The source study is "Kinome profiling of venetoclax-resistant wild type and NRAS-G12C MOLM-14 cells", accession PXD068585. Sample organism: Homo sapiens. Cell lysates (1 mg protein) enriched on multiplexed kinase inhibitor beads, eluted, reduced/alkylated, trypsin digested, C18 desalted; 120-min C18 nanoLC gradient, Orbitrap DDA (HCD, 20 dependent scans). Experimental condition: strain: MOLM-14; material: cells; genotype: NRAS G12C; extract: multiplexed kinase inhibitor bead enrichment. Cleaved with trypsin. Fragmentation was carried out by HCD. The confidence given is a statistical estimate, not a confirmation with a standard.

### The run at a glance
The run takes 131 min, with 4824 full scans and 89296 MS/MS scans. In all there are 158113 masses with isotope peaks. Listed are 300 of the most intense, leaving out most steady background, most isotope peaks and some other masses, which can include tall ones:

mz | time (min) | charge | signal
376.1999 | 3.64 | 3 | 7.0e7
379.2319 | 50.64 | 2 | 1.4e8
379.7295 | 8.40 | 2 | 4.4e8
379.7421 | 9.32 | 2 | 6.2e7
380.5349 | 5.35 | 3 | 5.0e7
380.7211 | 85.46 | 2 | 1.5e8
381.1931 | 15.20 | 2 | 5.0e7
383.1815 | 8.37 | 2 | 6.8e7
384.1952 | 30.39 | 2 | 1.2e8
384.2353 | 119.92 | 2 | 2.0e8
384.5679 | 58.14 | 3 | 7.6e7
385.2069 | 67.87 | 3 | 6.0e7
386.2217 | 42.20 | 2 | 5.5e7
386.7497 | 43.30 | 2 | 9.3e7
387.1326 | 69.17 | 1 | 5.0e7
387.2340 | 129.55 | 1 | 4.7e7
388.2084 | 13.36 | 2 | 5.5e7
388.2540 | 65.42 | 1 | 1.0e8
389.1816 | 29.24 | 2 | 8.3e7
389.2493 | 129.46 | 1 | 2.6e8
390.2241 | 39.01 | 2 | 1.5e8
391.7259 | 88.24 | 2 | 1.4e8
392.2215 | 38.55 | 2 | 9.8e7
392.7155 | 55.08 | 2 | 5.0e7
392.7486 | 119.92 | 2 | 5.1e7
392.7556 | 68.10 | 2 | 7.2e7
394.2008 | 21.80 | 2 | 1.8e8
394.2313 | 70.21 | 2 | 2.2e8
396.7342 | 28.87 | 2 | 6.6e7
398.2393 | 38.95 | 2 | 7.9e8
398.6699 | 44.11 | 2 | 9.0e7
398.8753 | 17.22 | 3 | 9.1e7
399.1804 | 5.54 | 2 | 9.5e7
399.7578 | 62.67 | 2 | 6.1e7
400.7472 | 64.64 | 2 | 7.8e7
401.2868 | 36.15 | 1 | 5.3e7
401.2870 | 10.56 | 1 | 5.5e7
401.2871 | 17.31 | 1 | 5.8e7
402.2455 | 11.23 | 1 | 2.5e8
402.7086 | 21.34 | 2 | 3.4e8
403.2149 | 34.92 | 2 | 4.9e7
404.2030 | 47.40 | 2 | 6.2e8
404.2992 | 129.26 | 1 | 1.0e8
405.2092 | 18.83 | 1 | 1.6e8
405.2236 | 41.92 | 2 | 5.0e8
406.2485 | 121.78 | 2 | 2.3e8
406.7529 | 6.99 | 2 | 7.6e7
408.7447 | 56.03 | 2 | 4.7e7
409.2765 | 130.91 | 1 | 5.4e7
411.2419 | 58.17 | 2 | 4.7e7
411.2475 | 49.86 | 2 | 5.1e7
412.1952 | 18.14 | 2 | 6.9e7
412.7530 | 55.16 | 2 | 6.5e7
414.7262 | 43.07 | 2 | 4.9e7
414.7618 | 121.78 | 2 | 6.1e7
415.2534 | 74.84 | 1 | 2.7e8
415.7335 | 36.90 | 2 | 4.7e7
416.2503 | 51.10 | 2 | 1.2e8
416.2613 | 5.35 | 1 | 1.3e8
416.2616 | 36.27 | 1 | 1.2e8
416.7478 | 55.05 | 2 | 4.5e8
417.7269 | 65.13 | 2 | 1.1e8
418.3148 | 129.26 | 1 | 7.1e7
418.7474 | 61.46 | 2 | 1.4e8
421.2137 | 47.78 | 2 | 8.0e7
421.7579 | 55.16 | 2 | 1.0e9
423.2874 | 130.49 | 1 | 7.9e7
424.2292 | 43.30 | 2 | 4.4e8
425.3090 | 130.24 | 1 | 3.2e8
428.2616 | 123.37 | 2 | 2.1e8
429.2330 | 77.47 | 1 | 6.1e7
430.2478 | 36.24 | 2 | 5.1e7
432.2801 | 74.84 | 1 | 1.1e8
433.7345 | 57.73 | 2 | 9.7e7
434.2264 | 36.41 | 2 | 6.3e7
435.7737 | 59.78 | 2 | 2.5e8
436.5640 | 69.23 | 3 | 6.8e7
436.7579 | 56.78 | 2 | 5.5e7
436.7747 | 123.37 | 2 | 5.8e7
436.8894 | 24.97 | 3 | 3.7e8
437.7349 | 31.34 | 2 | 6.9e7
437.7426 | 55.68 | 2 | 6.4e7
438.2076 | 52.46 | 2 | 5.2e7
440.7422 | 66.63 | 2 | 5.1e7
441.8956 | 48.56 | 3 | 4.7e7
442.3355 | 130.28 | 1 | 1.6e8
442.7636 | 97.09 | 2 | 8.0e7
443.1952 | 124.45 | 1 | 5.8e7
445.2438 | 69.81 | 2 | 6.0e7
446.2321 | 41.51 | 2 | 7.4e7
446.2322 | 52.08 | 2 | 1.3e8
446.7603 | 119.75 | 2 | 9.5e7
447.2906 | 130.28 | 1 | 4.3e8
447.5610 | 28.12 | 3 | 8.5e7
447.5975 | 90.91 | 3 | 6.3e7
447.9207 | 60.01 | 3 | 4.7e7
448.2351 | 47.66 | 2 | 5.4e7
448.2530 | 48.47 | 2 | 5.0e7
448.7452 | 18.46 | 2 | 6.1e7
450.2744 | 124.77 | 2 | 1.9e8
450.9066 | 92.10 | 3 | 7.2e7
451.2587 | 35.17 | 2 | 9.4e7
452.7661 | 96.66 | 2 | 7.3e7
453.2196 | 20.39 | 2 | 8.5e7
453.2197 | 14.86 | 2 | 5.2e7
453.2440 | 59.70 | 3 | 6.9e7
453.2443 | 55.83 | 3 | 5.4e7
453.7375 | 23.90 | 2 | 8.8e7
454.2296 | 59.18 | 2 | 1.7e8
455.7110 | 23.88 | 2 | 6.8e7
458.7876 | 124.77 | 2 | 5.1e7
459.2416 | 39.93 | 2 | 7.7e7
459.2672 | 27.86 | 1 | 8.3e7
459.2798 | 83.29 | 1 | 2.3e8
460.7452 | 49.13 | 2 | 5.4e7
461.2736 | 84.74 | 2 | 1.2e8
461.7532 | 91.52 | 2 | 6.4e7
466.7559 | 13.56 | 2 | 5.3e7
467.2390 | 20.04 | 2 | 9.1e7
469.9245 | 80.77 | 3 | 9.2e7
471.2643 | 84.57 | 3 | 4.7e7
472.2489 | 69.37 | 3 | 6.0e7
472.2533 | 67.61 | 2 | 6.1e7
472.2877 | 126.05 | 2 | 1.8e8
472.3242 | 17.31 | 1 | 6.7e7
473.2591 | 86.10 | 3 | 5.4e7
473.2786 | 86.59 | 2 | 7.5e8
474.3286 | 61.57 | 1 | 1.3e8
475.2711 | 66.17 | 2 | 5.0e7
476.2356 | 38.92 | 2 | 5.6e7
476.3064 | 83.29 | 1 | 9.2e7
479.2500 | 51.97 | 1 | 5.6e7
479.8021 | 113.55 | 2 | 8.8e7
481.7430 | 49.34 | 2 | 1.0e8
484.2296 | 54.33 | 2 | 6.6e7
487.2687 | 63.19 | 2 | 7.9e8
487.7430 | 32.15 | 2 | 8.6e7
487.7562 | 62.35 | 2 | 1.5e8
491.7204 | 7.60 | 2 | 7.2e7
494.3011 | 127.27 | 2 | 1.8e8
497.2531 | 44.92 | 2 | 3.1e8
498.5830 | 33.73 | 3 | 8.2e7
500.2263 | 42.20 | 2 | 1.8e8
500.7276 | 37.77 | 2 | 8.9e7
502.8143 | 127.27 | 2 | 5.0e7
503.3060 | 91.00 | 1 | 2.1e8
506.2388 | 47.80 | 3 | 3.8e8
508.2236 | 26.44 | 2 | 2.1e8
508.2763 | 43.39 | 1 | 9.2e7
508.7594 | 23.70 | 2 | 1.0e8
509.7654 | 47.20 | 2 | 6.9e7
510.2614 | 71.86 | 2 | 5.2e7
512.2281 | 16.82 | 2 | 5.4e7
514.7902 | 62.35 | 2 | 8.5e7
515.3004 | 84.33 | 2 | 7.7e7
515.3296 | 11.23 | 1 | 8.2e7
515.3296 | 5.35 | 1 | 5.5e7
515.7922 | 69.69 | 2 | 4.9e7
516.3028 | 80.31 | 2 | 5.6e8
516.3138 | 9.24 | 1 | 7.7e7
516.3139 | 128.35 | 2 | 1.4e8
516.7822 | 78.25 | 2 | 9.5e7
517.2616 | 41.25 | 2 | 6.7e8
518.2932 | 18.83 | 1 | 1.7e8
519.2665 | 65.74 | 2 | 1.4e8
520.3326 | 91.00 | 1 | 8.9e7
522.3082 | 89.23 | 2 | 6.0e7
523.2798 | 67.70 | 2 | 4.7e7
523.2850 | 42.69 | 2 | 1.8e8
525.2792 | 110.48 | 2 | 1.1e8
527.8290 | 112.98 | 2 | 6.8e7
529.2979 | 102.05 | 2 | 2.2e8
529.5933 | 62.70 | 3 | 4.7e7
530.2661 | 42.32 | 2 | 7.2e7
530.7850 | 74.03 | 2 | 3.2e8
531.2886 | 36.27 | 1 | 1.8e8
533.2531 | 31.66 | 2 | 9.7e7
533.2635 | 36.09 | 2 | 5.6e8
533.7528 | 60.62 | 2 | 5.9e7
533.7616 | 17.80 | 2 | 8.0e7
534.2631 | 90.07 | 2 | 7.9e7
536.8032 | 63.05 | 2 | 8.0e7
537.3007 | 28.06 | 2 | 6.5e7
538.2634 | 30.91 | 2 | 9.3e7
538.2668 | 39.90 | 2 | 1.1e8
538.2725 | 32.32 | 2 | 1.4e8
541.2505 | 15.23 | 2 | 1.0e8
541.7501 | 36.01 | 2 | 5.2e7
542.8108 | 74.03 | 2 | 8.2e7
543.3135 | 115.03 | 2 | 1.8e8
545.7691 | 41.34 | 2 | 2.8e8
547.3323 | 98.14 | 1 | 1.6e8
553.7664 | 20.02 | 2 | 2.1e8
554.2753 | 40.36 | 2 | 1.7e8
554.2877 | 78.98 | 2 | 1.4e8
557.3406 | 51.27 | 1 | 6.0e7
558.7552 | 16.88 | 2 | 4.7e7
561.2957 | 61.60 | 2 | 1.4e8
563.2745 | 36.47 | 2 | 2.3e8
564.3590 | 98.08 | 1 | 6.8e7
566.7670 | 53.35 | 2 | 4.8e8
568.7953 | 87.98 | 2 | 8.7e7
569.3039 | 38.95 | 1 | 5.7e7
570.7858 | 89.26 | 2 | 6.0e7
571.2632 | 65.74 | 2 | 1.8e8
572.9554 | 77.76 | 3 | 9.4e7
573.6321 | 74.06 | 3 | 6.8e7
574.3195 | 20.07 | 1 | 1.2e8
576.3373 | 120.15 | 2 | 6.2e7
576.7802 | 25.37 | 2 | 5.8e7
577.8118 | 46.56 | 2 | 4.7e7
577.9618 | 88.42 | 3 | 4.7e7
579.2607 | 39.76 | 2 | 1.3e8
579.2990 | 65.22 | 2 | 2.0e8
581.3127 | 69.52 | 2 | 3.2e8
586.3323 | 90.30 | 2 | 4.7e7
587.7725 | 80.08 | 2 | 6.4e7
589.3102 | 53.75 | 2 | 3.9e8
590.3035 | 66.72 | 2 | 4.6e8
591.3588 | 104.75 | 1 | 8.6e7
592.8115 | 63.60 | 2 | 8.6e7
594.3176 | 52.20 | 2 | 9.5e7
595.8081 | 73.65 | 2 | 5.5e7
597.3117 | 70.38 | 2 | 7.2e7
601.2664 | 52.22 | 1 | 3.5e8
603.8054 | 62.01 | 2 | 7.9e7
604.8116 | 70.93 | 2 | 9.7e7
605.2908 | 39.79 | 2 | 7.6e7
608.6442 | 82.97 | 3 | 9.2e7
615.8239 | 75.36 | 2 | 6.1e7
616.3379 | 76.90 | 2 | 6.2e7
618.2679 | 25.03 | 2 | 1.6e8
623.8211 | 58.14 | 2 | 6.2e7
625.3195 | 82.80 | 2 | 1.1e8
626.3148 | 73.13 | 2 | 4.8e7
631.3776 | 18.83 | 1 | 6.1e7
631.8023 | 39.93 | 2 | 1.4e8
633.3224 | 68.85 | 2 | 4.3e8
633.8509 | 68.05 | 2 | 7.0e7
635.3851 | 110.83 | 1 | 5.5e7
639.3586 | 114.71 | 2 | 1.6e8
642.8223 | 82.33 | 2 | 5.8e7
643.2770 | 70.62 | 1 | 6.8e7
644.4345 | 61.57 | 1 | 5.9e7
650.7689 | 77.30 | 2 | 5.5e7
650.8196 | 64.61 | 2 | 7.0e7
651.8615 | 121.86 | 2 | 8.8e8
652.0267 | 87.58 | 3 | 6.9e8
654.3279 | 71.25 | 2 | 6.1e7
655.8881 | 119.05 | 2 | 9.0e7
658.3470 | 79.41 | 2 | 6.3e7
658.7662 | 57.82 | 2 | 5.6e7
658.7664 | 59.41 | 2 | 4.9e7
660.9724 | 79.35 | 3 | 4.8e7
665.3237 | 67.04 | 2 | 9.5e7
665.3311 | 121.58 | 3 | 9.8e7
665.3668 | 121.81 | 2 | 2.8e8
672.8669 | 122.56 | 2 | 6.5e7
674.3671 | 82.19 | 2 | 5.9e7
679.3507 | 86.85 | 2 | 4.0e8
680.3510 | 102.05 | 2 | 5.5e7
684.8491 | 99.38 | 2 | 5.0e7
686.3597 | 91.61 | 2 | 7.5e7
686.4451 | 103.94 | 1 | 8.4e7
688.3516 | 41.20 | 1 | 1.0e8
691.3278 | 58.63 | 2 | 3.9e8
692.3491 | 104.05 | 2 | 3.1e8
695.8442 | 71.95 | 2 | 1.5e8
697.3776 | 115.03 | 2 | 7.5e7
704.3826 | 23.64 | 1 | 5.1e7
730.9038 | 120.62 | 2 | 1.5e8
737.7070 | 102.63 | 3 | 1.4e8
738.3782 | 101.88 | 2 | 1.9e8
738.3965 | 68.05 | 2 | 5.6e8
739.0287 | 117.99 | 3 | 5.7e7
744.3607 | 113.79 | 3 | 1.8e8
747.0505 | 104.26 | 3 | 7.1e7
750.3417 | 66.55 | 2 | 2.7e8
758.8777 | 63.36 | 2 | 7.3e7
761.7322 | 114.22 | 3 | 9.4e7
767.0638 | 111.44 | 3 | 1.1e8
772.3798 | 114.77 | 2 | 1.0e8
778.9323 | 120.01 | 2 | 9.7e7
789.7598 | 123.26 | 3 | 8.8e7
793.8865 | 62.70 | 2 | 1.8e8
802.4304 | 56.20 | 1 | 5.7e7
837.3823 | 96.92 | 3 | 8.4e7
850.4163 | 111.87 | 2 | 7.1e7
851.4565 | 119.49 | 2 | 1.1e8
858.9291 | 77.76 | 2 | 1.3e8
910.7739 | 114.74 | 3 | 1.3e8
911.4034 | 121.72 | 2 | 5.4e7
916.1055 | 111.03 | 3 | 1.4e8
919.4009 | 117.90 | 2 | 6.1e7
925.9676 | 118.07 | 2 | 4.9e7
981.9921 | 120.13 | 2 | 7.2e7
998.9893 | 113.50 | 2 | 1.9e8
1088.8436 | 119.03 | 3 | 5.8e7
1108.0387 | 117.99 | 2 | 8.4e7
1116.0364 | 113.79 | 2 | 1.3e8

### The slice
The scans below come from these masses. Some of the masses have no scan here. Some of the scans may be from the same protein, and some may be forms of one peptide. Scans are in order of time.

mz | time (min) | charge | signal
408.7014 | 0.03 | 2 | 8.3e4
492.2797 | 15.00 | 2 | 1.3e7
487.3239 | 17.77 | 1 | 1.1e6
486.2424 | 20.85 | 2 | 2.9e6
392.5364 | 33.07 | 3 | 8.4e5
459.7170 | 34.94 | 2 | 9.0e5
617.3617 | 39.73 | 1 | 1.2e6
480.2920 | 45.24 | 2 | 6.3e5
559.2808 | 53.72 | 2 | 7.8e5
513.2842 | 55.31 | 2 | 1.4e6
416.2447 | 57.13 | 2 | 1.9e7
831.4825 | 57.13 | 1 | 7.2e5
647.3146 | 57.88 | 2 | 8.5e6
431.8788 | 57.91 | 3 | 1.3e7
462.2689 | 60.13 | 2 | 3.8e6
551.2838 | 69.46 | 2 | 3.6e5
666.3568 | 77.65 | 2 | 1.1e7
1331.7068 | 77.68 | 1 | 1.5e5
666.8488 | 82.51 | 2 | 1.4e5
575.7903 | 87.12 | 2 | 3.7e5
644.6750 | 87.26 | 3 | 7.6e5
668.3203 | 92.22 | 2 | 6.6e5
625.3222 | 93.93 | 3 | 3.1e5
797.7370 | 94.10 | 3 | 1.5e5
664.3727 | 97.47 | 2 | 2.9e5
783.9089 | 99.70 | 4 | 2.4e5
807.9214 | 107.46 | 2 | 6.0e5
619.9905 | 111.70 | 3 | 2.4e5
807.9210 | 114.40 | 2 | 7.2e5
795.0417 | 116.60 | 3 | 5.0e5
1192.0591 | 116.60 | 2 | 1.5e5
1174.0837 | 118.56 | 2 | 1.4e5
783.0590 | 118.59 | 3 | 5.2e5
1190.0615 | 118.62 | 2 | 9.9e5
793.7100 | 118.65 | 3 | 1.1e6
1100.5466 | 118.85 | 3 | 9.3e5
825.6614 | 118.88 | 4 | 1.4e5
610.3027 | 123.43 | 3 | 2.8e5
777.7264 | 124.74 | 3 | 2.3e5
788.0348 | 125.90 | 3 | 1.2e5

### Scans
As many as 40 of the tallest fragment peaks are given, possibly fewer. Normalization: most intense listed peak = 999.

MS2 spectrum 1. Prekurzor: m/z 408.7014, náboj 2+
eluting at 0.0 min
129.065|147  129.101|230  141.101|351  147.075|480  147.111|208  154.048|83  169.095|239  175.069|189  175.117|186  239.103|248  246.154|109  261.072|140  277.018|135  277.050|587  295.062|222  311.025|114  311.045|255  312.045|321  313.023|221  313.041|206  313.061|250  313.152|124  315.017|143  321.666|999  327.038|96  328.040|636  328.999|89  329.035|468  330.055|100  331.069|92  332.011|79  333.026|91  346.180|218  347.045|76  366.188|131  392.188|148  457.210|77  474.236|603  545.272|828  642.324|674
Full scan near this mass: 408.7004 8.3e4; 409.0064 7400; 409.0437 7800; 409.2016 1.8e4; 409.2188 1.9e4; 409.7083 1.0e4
Peak identities: int PA-CO (141.101), a2 (147.075), int PA (169.095), b2 (175.069), y1 (175.117), y6-NH3²⁺ (313.152), y6²⁺ (321.666), y3 (346.180), y4-NH3 (457.210), y4 (474.236), y5 (545.272), y6 (642.324)
Best hit: SSPAQGNR (confidence 0.99)

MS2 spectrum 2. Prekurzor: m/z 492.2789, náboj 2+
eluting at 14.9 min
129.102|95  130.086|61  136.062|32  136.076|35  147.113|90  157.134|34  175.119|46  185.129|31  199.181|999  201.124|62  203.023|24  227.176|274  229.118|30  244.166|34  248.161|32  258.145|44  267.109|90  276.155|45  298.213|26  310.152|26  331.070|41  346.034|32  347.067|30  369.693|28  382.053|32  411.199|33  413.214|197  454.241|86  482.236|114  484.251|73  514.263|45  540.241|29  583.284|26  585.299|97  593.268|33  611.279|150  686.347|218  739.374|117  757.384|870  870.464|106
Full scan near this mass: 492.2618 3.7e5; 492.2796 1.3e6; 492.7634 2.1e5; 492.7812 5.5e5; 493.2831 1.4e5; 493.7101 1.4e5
Peak identities: y1-H2O (129.102), y1-NH3 (130.086), y1 (147.113), int IA-CO (157.134), int IA (185.129), a2 (199.181), b2 (227.176), y2-H2O (258.145), int HE (267.109), y2 (276.155), b3 (298.213), int TAH (310.152), int TTAH (411.199), y3 (413.214), y4 (484.251), y5 (585.299), y6 (686.347), y7-H2O (739.374), y7 (757.384), y8 (870.464)
Best hit: LIATTAHEK (confidence 0.99)

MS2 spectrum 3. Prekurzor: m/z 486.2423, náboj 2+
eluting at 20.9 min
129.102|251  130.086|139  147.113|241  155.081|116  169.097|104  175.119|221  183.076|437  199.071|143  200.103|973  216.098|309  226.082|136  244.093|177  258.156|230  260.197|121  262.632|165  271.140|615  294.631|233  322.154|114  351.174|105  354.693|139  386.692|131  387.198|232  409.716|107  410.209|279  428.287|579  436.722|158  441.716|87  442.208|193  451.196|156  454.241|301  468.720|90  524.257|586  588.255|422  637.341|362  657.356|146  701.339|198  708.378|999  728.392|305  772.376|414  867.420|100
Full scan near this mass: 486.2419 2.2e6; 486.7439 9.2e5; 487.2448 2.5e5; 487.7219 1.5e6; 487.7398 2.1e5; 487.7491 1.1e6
Peak identities: y1-H2O (129.102), y1-NH3 (130.086), y1 (147.113), a2 (216.098), b2-H2O (226.082), b2 (244.093), y2 (260.197), y4 (428.287), y6 (657.356), y7 (728.392)
Best hit: NEANDPALK (confidence 0.99)

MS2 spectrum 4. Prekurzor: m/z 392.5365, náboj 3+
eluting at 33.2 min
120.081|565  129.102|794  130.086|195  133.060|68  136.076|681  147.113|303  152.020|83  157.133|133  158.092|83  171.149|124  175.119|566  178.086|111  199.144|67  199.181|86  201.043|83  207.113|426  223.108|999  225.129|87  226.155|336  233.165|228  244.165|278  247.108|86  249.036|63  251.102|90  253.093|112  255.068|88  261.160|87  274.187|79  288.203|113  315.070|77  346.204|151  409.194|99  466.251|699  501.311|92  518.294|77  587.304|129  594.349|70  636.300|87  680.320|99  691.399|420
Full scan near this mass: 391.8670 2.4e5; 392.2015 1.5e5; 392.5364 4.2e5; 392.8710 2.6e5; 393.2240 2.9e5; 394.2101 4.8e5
Peak identities: immonium F (120.081), immonium Y (136.076), y1-NH3 (158.092), y1 (175.119), a2 (223.108), int PK (226.155), b2 (251.102), y6²⁺ (346.204), y4 (466.251), y5 (594.349), y6 (691.399)
Best hit: SYSFPKPGHR (confidence 0.99)

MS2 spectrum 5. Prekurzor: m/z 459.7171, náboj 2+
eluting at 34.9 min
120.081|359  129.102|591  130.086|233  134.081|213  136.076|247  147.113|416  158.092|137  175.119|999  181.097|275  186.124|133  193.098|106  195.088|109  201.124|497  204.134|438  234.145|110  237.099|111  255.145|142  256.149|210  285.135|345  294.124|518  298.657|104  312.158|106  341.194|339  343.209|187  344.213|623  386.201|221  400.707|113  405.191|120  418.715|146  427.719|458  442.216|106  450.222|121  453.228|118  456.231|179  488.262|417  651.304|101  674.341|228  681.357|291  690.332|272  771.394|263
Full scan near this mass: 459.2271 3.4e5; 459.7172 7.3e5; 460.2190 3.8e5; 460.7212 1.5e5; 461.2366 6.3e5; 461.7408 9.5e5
Peak identities: immonium F (120.081), y1-H2O (129.102), y1-NH3 (130.086), y1 (147.113), b2-CH4SO (181.097), y2-H2O (186.124), y2 (204.134), y3 (341.194), y6²⁺ (386.201), parent-CH4SO²⁺ (427.719), y4 (488.262), b5-CH4SO (651.304), y5 (674.341), y6 (771.394)
Best hit: M[Oxidation]PWFHGK (confidence 0.99)

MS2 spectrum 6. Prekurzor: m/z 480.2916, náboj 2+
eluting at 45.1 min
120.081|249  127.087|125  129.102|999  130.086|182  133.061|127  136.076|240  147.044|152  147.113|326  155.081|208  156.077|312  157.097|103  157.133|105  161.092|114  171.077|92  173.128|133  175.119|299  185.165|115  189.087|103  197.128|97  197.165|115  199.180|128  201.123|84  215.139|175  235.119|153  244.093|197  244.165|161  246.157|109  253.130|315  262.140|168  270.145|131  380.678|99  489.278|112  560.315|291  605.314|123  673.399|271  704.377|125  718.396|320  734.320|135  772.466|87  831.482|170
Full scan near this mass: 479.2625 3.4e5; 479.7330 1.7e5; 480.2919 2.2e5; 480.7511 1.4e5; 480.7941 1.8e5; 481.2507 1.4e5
Peak identities: y1-H2O (129.102), y1-NH3 (130.086), y1 (147.113), y2 (262.140), y5 (605.314), y6 (718.396), y7 (831.482)
Best hit: KLLTLEDK (confidence 0.99)

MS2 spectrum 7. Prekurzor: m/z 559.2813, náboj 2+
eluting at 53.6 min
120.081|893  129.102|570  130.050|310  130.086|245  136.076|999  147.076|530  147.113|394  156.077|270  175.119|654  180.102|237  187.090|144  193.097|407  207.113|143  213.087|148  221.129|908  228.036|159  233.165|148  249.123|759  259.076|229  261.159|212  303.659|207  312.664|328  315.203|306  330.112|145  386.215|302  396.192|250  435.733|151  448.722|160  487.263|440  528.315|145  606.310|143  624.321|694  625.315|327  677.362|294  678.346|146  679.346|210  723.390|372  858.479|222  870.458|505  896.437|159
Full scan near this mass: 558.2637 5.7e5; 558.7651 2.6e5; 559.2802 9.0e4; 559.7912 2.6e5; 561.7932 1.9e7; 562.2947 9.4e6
Peak identities: y1-H2O (129.102), y1-NH3 (130.086), y1 (147.113), b2-CH4SO (213.087), b2-H2O (259.076), y2 (261.159), b3-H2O (330.112), y5 (528.315)
Best hit: EM[Oxidation]AELGPLNK (confidence 0.75) / none of these (confidence 0.25)

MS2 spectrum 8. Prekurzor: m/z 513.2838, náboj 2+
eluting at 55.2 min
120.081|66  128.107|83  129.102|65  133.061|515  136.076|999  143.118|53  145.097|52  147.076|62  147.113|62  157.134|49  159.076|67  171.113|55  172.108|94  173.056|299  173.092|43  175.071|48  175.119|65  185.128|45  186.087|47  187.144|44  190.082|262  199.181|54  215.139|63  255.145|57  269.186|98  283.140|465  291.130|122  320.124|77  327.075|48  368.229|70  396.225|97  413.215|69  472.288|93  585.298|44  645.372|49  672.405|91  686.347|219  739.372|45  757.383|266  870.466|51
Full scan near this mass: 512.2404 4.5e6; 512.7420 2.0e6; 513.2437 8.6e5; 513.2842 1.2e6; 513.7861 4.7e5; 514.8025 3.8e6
Against scan 2, this peptide measures about 42.01 Da heavier. Recurring here: that scan's y1, y3, y5, y6, y7 and y8. Moved by the same mass: scan 2's b2 to 269.186.
Peak identities: a1 (128.107), y1-H2O (129.102), y1 (147.113), b2 (269.186), y3 (413.215), y5 (585.298), y6 (686.347), y7-H2O (739.372), y7 (757.383), y8 (870.466)
Best hit: [Acetyl]-LIATTAHEK (confidence 0.85) / none of these (confidence 0.15)

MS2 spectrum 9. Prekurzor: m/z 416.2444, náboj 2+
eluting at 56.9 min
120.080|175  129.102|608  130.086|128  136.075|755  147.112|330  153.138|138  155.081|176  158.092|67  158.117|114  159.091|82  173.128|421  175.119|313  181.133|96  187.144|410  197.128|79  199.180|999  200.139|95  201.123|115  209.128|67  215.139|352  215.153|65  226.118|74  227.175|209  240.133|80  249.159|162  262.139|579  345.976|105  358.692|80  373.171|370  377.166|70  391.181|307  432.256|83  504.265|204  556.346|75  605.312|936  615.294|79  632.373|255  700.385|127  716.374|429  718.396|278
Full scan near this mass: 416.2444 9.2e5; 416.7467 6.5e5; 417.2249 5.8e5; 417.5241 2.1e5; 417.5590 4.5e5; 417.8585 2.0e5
Compared with scan 6, this peptide measures about 128.09 Da lighter. Shared peaks include scan 6's y1, y2, y5 and y6.
Peak identities: y1-H2O (129.102), y1-NH3 (130.086), y1 (147.112), int LT-CO (187.144), int LT-H2O (197.128), a2 (199.180), int LT (215.139), b2 (227.175), y2 (262.139), y3-H2O (373.171), y3 (391.181), y4 (504.265), y5 (605.312), y6-H2O (700.385), y6 (718.396)
Best hit: LLTLEDK (confidence 0.99)

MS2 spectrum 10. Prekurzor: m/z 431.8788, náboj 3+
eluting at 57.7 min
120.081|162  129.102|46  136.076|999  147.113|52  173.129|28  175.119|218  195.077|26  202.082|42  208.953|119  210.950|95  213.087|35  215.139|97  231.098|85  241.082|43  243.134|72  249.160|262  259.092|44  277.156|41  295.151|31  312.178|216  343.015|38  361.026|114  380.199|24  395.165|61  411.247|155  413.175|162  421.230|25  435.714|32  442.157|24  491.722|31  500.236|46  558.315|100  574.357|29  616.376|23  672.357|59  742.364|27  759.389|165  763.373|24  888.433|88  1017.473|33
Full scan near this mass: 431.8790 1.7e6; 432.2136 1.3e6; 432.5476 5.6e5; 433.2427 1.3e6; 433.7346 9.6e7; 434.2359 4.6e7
Peak identities: immonium F (120.081), immonium Y (136.076), y1 (175.119), int SN (202.082), int LE-CO (215.139), int EE-CO (231.098), int EE-H2O (241.082), int LE (243.134), a2 (249.160), int EE (259.092), b2 (277.156), y2-NH3 (295.151), y2 (312.178), y6²⁺ (380.199), y3 (411.247), y7-H2O²⁺ (435.714), y8-H2O²⁺ (500.236), y4 (558.315), y5 (672.357), y6-NH3 (742.364), y6 (759.389), y7 (888.433), y8 (1017.473)
Best hit: YLEESNFVHR (confidence 0.99)

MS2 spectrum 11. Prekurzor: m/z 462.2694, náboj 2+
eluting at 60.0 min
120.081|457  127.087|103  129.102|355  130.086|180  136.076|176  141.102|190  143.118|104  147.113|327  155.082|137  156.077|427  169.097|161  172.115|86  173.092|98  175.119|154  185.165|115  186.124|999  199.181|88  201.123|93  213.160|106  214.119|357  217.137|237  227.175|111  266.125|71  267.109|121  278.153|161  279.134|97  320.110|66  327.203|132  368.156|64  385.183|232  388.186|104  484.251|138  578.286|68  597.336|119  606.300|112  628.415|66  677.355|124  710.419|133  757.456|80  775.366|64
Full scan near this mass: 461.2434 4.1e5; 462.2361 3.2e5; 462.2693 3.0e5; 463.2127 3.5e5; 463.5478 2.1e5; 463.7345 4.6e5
Peak identities: y1 (156.077), a2 (186.124), b2 (214.119), y2-H2O (266.125), y2-NH3 (267.109), b3 (327.203), y3-NH3 (368.156), y3 (385.183), y4 (484.251), y5 (597.336), y6 (710.419)
Best hit: NVLLVTQH (confidence 0.99)

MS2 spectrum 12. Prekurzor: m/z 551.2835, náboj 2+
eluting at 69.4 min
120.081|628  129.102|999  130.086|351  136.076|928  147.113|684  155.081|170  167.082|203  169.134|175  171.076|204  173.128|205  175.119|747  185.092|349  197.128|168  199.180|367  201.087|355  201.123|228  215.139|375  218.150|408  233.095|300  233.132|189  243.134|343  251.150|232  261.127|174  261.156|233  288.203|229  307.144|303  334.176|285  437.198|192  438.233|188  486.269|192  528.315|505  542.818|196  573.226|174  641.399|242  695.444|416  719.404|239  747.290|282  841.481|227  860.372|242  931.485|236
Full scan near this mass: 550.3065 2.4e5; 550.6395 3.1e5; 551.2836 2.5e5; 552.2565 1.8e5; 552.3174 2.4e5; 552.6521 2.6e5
Peak identities: y1-H2O (129.102), y1-NH3 (130.086), y1 (147.113), a2 (233.095), y2 (261.156), y5 (528.315), y6 (641.399), y8 (841.481)
Best hit: EMAELGPLNK (confidence 0.99)

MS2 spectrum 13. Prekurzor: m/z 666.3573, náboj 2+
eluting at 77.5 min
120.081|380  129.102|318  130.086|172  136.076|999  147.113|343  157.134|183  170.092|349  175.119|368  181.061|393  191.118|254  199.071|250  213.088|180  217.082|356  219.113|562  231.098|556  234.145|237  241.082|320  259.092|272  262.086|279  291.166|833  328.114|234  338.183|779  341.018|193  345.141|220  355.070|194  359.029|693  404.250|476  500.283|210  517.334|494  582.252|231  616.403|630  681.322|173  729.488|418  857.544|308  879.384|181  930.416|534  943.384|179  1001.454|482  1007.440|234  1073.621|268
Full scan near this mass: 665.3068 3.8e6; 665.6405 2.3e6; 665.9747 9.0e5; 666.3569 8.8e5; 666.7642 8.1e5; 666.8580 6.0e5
Peak identities: y1-H2O (129.102), y1-NH3 (130.086), y1 (147.113), a2 (231.098), y2 (234.145), b2-H2O (241.082), b2 (259.092), y3 (291.166), b3-H2O (328.114), int SEQ (345.141), y4 (404.250), y5 (517.334), y6 (616.403), y7 (729.488), y8 (857.544), y10 (1073.621)
Best hit: EESEQIVLIGSK (confidence 0.99)

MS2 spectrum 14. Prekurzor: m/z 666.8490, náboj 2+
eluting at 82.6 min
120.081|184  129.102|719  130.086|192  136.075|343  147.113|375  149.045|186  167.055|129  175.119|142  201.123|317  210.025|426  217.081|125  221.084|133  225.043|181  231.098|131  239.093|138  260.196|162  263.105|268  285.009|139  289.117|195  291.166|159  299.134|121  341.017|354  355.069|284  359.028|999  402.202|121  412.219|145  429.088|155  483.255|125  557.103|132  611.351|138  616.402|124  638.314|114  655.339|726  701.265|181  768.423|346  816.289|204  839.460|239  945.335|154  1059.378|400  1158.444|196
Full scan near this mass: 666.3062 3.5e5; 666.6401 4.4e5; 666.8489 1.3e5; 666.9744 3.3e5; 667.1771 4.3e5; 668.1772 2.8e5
Peak identities: y1-H2O (129.102), y1-NH3 (130.086), y1 (147.113), a2 (231.098), y3 (291.166), y6 (616.402)
Best hit: EESEQ[Deamidated]IVLIGSK (confidence 0.40) / none of these (confidence 0.60)

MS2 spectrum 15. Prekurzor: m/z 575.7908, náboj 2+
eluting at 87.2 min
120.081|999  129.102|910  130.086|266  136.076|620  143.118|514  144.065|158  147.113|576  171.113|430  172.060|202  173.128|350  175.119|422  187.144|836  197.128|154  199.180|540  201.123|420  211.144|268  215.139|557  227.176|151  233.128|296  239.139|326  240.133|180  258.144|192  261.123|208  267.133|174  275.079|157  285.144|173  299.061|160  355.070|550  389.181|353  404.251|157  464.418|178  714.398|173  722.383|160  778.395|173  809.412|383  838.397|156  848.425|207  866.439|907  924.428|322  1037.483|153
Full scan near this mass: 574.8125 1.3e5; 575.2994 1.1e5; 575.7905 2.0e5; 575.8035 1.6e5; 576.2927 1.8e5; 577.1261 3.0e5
Peak identities: immonium F (120.081), y1-H2O (129.102), y1-NH3 (130.086), a1 (144.065), y1 (147.113), b1 (172.060), int LGS-H2O (240.133), int LGS (258.144), b2-H2O (267.133), b2 (285.144), y4 (404.251), y7 (722.383), y8 (809.412), y9-H2O (848.425), y9 (866.439)
Best hit: [Acetyl]-ELGSGNFGTVK (confidence 0.80) / none of these (confidence 0.20)

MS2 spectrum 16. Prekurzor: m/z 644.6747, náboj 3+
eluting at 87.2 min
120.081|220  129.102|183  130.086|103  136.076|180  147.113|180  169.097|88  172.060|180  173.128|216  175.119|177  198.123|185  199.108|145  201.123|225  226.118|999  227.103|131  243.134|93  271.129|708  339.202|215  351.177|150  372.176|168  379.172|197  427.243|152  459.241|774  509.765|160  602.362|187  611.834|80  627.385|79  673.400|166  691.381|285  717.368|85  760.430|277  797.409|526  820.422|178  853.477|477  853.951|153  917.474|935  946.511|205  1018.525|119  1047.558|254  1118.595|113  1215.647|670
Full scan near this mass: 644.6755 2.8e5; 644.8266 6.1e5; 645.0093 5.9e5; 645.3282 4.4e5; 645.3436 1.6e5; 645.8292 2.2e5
Peak identities: y1 (175.119), a2 (198.123), b2 (226.118), b3 (339.202), int PGSH (379.172), y6 (602.362), y7 (673.400), b7 (717.368), y8 (760.430), y16²⁺ (797.409), y17²⁺ (853.951), y9 (946.511), y10 (1047.558), y11 (1118.595), y12 (1215.647)
Best hit: PQLPGSHPATWSAGGIISR (confidence 0.99)

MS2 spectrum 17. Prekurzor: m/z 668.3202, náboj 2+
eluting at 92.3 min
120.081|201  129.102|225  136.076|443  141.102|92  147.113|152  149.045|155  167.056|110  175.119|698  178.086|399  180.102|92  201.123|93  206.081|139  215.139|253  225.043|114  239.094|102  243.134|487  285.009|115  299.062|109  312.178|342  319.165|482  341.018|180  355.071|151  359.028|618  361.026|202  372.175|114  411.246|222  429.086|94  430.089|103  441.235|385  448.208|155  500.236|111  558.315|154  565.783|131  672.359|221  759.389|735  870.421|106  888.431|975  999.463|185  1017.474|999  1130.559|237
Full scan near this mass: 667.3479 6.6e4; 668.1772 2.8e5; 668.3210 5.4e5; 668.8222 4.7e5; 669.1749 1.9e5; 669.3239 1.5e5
Compared with scan 10, the neutral mass is about 42.01 Da heavier. Recurring here: scan 10's y1, y2, y3, y4, y5, y6, y7 and y8. Shifted by that mass: that scan's b2 to 319.165.
Peak identities: immonium F (120.081), immonium Y (136.076), y1 (175.119), a1 (178.086), b1 (206.081), int LE-CO (215.139), int LE (243.134), y2 (312.178), b2 (319.165), int LEE (372.175), y3 (411.246), b3 (448.208), y8-H2O²⁺ (500.236), y4 (558.315), y9²⁺ (565.783), y5 (672.359), y6 (759.389), y7-H2O (870.421), y7 (888.431), y8-H2O (999.463), y8 (1017.474), y9 (1130.559)
Best hit: [Acetyl]-YLEESNFVHR (confidence 0.90)

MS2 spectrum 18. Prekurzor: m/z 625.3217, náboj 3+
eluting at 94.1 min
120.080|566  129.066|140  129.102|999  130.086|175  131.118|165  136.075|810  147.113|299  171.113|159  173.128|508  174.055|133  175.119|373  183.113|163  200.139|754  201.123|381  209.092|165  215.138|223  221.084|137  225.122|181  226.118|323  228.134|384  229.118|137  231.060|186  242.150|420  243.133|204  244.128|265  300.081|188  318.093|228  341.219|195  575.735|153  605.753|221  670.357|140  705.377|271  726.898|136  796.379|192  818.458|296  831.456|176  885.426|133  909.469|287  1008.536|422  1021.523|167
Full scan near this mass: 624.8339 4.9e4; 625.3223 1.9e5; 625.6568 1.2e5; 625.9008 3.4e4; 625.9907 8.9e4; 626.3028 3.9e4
Peak identities: y1-H2O (129.102), y1-NH3 (130.086), y1 (147.113), b2-H2O (226.118), b2 (244.128), y8-CH4SO (885.426)
Best hit: DKNIIELVHQVSM[Oxidation]GM[Oxidation]K (confidence 0.60) / none of these (confidence 0.40)

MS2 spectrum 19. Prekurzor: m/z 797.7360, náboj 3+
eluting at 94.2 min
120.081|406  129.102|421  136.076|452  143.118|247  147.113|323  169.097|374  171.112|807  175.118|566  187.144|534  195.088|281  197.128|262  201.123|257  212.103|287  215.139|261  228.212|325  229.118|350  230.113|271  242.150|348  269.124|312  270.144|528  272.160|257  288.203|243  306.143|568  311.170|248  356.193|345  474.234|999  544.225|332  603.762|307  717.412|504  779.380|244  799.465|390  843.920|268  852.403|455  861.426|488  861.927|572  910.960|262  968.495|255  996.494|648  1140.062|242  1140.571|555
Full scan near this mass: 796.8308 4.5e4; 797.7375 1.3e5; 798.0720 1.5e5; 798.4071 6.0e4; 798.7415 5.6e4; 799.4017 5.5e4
Peak identities: immonium F (120.081), a2 (143.118), b2 (171.112), int PAT (270.144), b3 (272.160), y2 (306.143), y4 (474.234), y8 (852.403), y16²⁺ (861.426), y16²⁺ iso1 (861.927), y17²⁺ (910.960), y19²⁺ (996.494)
Best hit: IGTQGNVNFGGRPQLPGSHPATW (confidence 0.90)

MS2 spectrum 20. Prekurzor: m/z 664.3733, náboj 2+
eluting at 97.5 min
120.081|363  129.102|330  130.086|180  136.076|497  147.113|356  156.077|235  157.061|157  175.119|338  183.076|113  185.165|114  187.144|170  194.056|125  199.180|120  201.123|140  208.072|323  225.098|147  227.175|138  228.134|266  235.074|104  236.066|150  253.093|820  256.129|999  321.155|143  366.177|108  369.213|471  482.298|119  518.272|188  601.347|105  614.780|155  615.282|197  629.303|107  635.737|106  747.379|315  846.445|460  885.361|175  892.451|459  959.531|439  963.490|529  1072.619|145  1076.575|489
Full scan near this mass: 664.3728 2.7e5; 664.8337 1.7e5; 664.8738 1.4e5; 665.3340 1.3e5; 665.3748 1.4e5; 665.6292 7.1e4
Peak identities: y1-H2O (129.102), y1-NH3 (130.086), immonium Y (136.076), y1 (147.113), b1 (157.061), int LL-CO (199.180), y2-NH3 (201.123), int LL (227.175), a2 (228.134), b2 (256.129), b3 (369.213), b4 (482.298), y4 (518.272), y5-NH3 (629.303), y6 (747.379), y7 (846.445), y8 (959.531), y9 (1072.619)
Best hit: [Acetyl]-NVLLVTQHYAK (confidence 0.90)

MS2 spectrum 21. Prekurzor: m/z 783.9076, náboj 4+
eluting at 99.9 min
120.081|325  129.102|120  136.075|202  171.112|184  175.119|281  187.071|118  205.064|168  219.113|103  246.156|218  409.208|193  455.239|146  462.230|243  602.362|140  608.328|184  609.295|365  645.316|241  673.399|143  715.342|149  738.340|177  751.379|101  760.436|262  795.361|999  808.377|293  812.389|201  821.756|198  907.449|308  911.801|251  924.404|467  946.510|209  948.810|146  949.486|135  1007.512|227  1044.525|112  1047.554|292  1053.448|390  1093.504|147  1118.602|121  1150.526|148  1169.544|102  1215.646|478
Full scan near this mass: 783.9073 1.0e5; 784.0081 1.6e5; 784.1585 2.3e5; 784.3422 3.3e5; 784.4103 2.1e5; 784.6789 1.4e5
Against scan 19, the neutral mass is about 741.42 Da heavier. Shared peaks include that scan's b2. Moved by the same mass: scan 19's y2 to 1047.554 (y10 here), y4 to 1215.646 (y12 here).
Peak identities: immonium F (120.081), b2 (171.112), y1 (175.119), y6 (602.362), y12²⁺ (608.328), y7 (673.399), y8 (760.436), y24³⁺ (821.756), y27³⁺ (911.801), y9 (946.510), y10 (1047.554), y11 (1118.602), y12 (1215.646)
Best hit: IGTQGNVNFGGRPQLPGSHPATWSAGGIISR (confidence 0.90)

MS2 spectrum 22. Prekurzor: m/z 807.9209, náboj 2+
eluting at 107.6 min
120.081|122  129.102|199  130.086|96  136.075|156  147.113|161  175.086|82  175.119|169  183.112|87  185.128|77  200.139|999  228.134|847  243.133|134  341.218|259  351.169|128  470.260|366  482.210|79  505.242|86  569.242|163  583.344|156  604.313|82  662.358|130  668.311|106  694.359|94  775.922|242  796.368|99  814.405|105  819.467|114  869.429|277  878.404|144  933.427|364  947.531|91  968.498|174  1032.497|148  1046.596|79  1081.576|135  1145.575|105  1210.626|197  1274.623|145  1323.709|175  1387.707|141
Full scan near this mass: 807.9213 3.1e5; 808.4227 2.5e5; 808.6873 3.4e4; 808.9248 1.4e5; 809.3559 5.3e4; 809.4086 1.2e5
Peak identities: y1-H2O (129.102), y1-NH3 (130.086), y1 (147.113), a2 (200.139), b2 (228.134), int IE (243.133), b3 (341.218), y3 (351.169), b4 (470.260), y4 (482.210), y5-CH4SO (505.242), y5 (569.242), b5 (583.344), y6-CH4SO (604.313), y12-CH4SO²⁺ (662.358), y6 (668.311), y12²⁺ (694.359), parent-CH4SO²⁺ (775.922), y7 (796.368), b7 (819.467), y8-CH4SO (869.429), y8 (933.427), b8 (947.531), y9-CH4SO (968.498), y9 (1032.497), b9 (1046.596), y10-CH4SO (1081.576), y10 (1145.575), y11-CH4SO (1210.626), y11 (1274.623), y12-CH4SO (1323.709), y12 (1387.707)
Best hit: NIIELVHQVSMGM[Oxidation]K (confidence 0.90) / NIIELVHQVSM[Oxidation]GMK (confidence 0.05)
Too few site-determining ions to place the modification firmly.

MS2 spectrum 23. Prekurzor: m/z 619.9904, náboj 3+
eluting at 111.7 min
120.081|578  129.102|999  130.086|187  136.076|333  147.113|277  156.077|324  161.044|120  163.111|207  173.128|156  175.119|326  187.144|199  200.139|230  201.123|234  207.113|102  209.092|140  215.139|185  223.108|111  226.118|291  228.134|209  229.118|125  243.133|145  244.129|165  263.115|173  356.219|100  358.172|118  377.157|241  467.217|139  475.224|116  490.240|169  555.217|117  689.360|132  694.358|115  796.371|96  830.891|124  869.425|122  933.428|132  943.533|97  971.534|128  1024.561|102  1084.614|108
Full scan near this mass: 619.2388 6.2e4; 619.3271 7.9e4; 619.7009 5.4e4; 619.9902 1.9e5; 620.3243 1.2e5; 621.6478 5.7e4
Relative to scan 22, the neutral mass is about 243.12 Da heavier. Recurring here: that scan's y1, y7, y8 and y12²⁺.
Peak identities: y1-H2O (129.102), y1-NH3 (130.086), y1 (147.113), b2-H2O (226.118), b2 (244.129), b3 (358.172), y8²⁺ (467.217), y12²⁺ (694.358), y7 (796.371), y8-CH4SO (869.425), y8 (933.428)
Best hit: DKNIIELVHQVSM[Oxidation]GMK (confidence 0.65) / DKNIIELVHQVSMGM[Oxidation]K (confidence 0.25)
Too few site-determining ions to place the modification firmly.

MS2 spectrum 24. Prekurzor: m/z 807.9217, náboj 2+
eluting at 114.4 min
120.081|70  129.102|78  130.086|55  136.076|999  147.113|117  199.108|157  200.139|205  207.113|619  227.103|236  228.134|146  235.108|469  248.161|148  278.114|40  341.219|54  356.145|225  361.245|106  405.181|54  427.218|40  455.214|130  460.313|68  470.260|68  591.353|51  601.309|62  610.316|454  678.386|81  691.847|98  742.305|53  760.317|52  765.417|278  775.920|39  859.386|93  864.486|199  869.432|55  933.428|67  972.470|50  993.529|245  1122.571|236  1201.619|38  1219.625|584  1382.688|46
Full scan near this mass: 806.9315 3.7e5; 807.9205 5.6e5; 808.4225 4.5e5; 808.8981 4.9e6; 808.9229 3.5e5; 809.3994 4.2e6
Same precursor as scan 22, but 7 min later. A modification may sit on another residue here, which would move the fragments between the two sites. Recurring here: that scan's b2, b3, b4, y1 and y8.
Peak identities: y1-H2O (129.102), y1-NH3 (130.086), y1 (147.113), a2 (200.139), b2 (228.134), b3 (341.219), b4 (470.260), parent-CH4SO²⁺ (775.920), y8-CH4SO (869.432), y8 (933.428)
Best hit: NIIELVHQVSM[Oxidation]GMK (confidence 0.60) / NIIELVHQVSMGM[Oxidation]K (confidence 0.30)
Too few site-determining ions to place the modification firmly.
Likely interfering peptide: SFYPEEVSSMVLTK/2 at m/z 808.90, with b2 (235.108), y2 (248.161), y3 (361.245), y4 (460.313), y5 (591.353), y6 (678.386), y7 (765.417), y8 (864.486), y9 (993.529), y10 (1122.571), y11 (1219.625), y12 (1382.688)

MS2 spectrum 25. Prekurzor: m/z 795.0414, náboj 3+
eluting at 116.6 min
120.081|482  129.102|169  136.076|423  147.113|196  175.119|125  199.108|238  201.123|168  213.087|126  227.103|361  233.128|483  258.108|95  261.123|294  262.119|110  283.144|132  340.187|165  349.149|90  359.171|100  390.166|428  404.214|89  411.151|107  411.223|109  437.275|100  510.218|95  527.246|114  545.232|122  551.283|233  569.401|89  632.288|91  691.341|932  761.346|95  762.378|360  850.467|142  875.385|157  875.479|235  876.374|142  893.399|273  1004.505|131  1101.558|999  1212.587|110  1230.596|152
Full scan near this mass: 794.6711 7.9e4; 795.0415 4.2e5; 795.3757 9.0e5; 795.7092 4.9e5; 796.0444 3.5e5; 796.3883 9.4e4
Peak identities: immonium F (120.081), y1-H2O (129.102), immonium Y (136.076), y1 (147.113), int EP-CO (199.108), int TV (201.123), int EP (227.103), int PY-CO (233.128), b2 (258.108), int PY (261.123), int FN (262.119), int PEL (340.187), int SFN (349.149), int FNP (359.171), int PYE (390.166), y4 (404.214), int PELA (411.223), b5-H2O (527.246), int PW[Trp->Kynurenin]AAD (545.232), y10²⁺ (551.283), b6 (632.288), y6 (691.341), b7-H2O (761.346), y7 (762.378), b8-H2O (875.385), b8-NH3 (876.374), b8 (893.399), y9 (1004.505), y10 (1101.558), y11-H2O (1212.587), y11 (1230.596)
Best hit: QESTVSFNPYEPELAPW[Trp->Kynurenin]AADK (confidence 0.85) / none of these (confidence 0.15)

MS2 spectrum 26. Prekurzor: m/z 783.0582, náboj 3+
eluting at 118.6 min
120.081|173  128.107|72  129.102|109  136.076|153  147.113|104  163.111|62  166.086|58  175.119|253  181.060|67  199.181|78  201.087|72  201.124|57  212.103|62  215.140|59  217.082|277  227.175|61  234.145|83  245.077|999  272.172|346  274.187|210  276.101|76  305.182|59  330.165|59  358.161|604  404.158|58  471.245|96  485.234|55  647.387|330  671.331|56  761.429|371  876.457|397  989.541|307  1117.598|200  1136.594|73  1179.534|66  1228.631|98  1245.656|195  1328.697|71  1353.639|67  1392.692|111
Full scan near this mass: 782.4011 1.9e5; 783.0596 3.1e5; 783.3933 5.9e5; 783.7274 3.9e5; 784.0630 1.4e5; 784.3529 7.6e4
Peak identities: immonium Y (136.076), y1 (175.119), int LL-CO (199.181), int AE (201.087), int NP (212.103), a2 (217.082), int LL (227.175), b2 (245.077), y2 (274.187), int M[Oxidation]Q (276.101), a3 (330.165), b3 (358.161), int M[Oxidation]QQ (404.158), b4 (471.245), int QQLD (485.234), y5 (647.387), b6 (671.331), y6 (761.429), y7 (876.457), y8 (989.541), y9 (1117.598), y10-NH3 (1228.631), y10 (1245.656), y11-CH4SO (1328.697), y11 (1392.692)
Best hit: DELLAEANVM[Oxidation]QQLDNPYIVR (confidence 0.99)

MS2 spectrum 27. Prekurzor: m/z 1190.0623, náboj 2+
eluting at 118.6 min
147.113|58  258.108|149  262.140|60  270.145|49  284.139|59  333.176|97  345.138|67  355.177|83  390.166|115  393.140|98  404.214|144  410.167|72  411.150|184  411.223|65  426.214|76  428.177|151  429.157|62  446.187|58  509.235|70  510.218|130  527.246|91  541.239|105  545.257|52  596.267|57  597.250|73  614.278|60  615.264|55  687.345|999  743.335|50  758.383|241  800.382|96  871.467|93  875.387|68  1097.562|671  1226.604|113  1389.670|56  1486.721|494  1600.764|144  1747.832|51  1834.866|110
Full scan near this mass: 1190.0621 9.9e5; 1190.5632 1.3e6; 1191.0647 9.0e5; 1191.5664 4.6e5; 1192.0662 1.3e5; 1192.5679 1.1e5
Compared with scan 25, this peptide measures about 3.99 Da lighter. Recurring here: scan 25's b2, y1 and y4. Shifted by that mass: that scan's y6 to 687.345, y7 to 758.383, y10 to 1097.562, y11 to 1226.604.
Peak identities: y1 (147.113), b2 (258.108), y2 (262.140), int PW (284.139), y3 (333.176), b3 (345.138), int APW (355.177), int PYE (390.166), y4 (404.214), int PELA (411.223), int APWA (426.214), b4-H2O (428.177), b4 (446.187), b5-H2O (527.246), int PWAAD (541.239), b5 (545.257), b6-H2O (614.278), b6-NH3 (615.264), y6 (687.345), y7 (758.383), y8 (871.467), b8-H2O (875.387), y10 (1097.562), y11 (1226.604), y12 (1389.670), y13 (1486.721), y14 (1600.764), y15 (1747.832), y16 (1834.866)
Best hit: QESTVSFNPYEPELAPWAADK (confidence 0.99)

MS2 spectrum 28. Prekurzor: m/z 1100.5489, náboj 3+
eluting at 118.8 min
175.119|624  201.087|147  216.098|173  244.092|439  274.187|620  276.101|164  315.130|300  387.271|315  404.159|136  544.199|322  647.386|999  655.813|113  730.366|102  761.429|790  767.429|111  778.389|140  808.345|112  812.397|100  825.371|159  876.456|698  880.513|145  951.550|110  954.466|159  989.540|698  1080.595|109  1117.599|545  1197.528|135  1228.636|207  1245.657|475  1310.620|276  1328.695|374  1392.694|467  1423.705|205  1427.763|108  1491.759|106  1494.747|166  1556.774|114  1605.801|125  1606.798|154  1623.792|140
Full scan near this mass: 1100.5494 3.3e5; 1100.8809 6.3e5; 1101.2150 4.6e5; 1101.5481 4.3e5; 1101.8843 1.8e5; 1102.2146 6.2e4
Relative to scan 26, the neutral mass is about 952.47 Da heavier. The peaks in common include that scan's y2, y5, y6, y7, y8, y9, y10 and y11. Shifted by that mass: scan 26's b2 to 1197.528 (b11 here), b3 to 1310.620 (b12 here), b4 to 1423.705 (b13 here), b6 to 1623.792 (b15 here).
Peak identities: y1 (175.119), int EA (201.087), a2 (216.098), b2 (244.092), y2 (274.187), int M[Oxidation]Q (276.101), b3 (315.130), y3 (387.271), int M[Oxidation]QQ (404.159), b5 (544.199), y5 (647.386), b12²⁺ (655.813), y6 (761.429), b8-NH3 (808.345), b15²⁺ (812.397), b8 (825.371), y7 (876.456), b18²⁺ (954.466), y8 (989.540), y9 (1117.599), b11 (1197.528), y10-NH3 (1228.636), y10 (1245.657), b12 (1310.620), y11-CH4SO (1328.695), y11 (1392.694), b13 (1423.705), y12-CH4SO (1427.763), y12 (1491.759), b14 (1494.747), y13 (1605.801), y13 iso1 (1606.798), b15 (1623.792)
Best hit: NEANDPALKDELLAEANVM[Oxidation]QQLDNPYIVR (confidence 0.99)

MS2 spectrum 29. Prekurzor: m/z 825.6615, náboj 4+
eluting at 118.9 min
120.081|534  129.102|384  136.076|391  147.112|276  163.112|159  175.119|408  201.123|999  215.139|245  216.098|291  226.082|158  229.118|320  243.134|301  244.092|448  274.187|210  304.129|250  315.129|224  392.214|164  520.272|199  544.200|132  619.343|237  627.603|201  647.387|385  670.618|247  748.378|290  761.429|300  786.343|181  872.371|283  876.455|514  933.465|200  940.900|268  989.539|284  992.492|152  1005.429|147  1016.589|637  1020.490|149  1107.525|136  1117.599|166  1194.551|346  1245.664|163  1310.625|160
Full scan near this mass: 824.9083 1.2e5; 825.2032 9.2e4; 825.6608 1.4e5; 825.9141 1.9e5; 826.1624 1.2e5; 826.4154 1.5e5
Same neutral mass as scan 28, at another charge and at about the same time. Shared peaks include scan 28's y1, y2, y5, y6, y7, y8, y9 and y10.
Peak identities: immonium Y (136.076), y1 (175.119), a2 (216.098), b2-H2O (226.082), b2 (244.092), y2 (274.187), b3 (315.129), b5 (544.200), y5 (647.387), y6 (761.429), y7 (876.455), y8 (989.539), y9 (1117.599), y10 (1245.664), b12 (1310.625)
Best hit: NEANDPALKDELLAEANVM[Oxidation]QQLDNPYIVR (confidence 0.90)

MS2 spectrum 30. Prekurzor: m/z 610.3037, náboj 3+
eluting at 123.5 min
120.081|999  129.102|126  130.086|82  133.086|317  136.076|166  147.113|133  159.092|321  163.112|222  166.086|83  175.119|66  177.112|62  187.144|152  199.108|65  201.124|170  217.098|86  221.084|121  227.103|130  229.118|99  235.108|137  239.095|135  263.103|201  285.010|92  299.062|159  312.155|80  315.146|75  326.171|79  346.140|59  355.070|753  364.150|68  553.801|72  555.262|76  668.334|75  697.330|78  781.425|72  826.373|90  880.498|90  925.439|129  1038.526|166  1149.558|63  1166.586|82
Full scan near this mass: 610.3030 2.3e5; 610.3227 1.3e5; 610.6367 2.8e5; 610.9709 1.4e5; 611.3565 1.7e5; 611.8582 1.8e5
Peak identities: immonium F (120.081), y1-H2O (129.102), y1-NH3 (130.086), immonium Y (136.076), y1 (147.113), immonium W (159.092), y3²⁺ (199.108), int VE-CO (201.124), int VE (229.118), a2 (235.108), b2 (263.103), int WQ (315.146), b3-H2O (346.140), b3 (364.150), y5 (697.330), y6 (826.373), y7 (925.439), y8 (1038.526), y9-NH3 (1149.558), y9 (1166.586)
Best hit: FDTLWQLVEHYSYK (confidence 0.99)

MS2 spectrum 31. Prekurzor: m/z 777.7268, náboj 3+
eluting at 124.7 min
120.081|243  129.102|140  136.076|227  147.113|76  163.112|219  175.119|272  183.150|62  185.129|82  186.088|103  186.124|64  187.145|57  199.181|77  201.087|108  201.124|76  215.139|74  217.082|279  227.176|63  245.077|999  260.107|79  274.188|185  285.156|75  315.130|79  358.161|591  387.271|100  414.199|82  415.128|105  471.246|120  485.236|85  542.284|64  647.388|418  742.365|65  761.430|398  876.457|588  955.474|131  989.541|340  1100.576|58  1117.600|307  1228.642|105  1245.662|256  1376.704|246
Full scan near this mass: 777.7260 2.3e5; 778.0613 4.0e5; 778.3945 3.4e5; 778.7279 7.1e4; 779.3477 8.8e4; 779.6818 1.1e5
Against scan 26, the neutral mass is about 15.99 Da lighter. The peaks in common include scan 26's y1, y2, y5, y6, y7, y8, y9 and y10. Shifted by that mass: scan 26's y11 to 1376.704.
Peak identities: immonium Y (136.076), y1 (175.119), int LA (185.129), int AN (186.088), int LL-CO (199.181), int AE (201.087), a2 (217.082), int LL (227.176), b2 (245.077), int MQ (260.107), y2 (274.188), int ANV (285.156), int EAN (315.130), b3 (358.161), y3 (387.271), int EANV (414.199), b4 (471.246), int QQLD (485.236), b5 (542.284), y5 (647.388), b7 (742.365), y6 (761.430), y7 (876.457), b9 (955.474), y8 (989.541), y9-NH3 (1100.576), y9 (1117.600), y10-NH3 (1228.642), y10 (1245.662), y11 (1376.704)
Best hit: DELLAEANVMQQLDNPYIVR (confidence 0.99)

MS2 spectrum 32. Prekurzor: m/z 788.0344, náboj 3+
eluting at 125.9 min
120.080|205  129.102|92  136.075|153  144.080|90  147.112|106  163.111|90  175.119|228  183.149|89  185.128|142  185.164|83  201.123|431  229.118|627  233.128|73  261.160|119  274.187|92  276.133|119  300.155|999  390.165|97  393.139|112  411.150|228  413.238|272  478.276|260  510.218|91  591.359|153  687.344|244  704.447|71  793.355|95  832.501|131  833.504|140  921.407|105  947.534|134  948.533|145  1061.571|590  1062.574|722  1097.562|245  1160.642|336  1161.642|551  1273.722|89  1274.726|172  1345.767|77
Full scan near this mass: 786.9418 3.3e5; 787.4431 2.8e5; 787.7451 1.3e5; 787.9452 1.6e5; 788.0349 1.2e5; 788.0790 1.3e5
Compared with scan 27, the neutral mass is about 17.03 Da lighter. The peaks in common include scan 27's y1, y6 and y10.
Peak identities: immonium F (120.080), y1-H2O (129.102), immonium Y (136.075), y1 (147.112), b4-H2O (411.150), b5-H2O (510.218), y6 (687.344), y10 (1097.562)
Best hit: [Gln->pyro-Glu]-QESTVSFNPYEPELAPWAADK (confidence 0.60) / none of these (confidence 0.40)

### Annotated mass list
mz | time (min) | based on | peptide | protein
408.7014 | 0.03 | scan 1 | SSPAQGNR | SYK
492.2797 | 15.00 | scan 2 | LIATTAHEK | SYK
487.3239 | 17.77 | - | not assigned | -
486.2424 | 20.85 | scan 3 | NEANDPALK | SYK
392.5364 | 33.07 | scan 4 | SYSFPKPGHR | SYK
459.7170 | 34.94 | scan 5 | M[Oxidation]PWFHGK | SYK (or a close relative)
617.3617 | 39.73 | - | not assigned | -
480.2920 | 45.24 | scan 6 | KLLTLEDK | SYK
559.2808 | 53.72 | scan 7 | EM[Oxidation]AELGPLNK (uncertain) | SYK, if the peptide is right
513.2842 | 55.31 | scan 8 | [Acetyl]-LIATTAHEK | SYK
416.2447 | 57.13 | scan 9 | LLTLEDK | SYK
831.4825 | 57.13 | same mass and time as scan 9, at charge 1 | LLTLEDK | SYK
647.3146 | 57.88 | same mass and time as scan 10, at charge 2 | YLEESNFVHR | SYK
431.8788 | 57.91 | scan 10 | YLEESNFVHR | SYK
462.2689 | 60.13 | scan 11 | NVLLVTQH | SYK
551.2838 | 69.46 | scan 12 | EMAELGPLNK | SYK
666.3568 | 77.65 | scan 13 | EESEQIVLIGSK | SYK
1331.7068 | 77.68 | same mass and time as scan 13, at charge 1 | EESEQIVLIGSK | SYK
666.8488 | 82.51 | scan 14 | EESEQ[Deamidated]IVLIGSK (only a guess) | SYK, if the peptide is right
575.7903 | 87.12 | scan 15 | [Acetyl]-ELGSGNFGTVK (uncertain) | SYK, if the peptide is right
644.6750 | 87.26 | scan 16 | PQLPGSHPATWSAGGIISR | SYK
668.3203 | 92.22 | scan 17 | [Acetyl]-YLEESNFVHR | SYK
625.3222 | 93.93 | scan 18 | DKNIIELVHQVSM[Oxidation]GM[Oxidation]K (uncertain) | SYK, if the peptide is right
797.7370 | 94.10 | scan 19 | IGTQGNVNFGGRPQLPGSHPATW | SYK
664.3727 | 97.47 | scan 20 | [Acetyl]-NVLLVTQHYAK | SYK
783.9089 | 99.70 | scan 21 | IGTQGNVNFGGRPQLPGSHPATWSAGGIISR | SYK
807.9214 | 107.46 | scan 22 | NIIELVHQVSMGM[Oxidation]K (site uncertain) | SYK
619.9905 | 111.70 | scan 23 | DKNIIELVHQVSM[Oxidation]GMK (site uncertain) | SYK
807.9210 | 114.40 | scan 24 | NIIELVHQVSM[Oxidation]GMK (site uncertain) | SYK
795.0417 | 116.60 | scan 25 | QESTVSFNPYEPELAPW[Trp->Kynurenin]AADK | SYK
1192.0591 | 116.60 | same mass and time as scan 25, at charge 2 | QESTVSFNPYEPELAPW[Trp->Kynurenin]AADK | SYK
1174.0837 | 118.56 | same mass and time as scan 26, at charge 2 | DELLAEANVM[Oxidation]QQLDNPYIVR | SYK
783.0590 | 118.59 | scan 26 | DELLAEANVM[Oxidation]QQLDNPYIVR | SYK
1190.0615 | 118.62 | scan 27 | QESTVSFNPYEPELAPWAADK | SYK
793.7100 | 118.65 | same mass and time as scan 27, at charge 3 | QESTVSFNPYEPELAPWAADK | SYK
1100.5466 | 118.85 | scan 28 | NEANDPALKDELLAEANVM[Oxidation]QQLDNPYIVR | SYK
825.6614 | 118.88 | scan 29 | NEANDPALKDELLAEANVM[Oxidation]QQLDNPYIVR | SYK
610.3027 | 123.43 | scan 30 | FDTLWQLVEHYSYK | SYK
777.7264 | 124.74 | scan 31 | DELLAEANVMQQLDNPYIVR | SYK
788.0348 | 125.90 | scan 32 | [Gln->pyro-Glu]-QESTVSFNPYEPELAPWAADK (uncertain) | SYK, if the peptide is right

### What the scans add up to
- Scans 1, 2, 3, 4, 5, 6, 8, 9, 10, 11, 12, 13, 16, 17, 19, 20, 21, 22, 23, 24, 25, 26, 27, 28, 29, 30 and 31: 21 peptides of Tyrosine-protein kinase SYK (SYK, P43405). These scans cover residues 157-172, 176-187, 234-247, 262-292, 295-304, 306-334, 368-375, 406-434, 449-458, 468-493 and 499-509 of its 635 residues. 1 of the peptides could also come from a close relative. Scans 7, 14, 15, 18 and 32 may belong here too.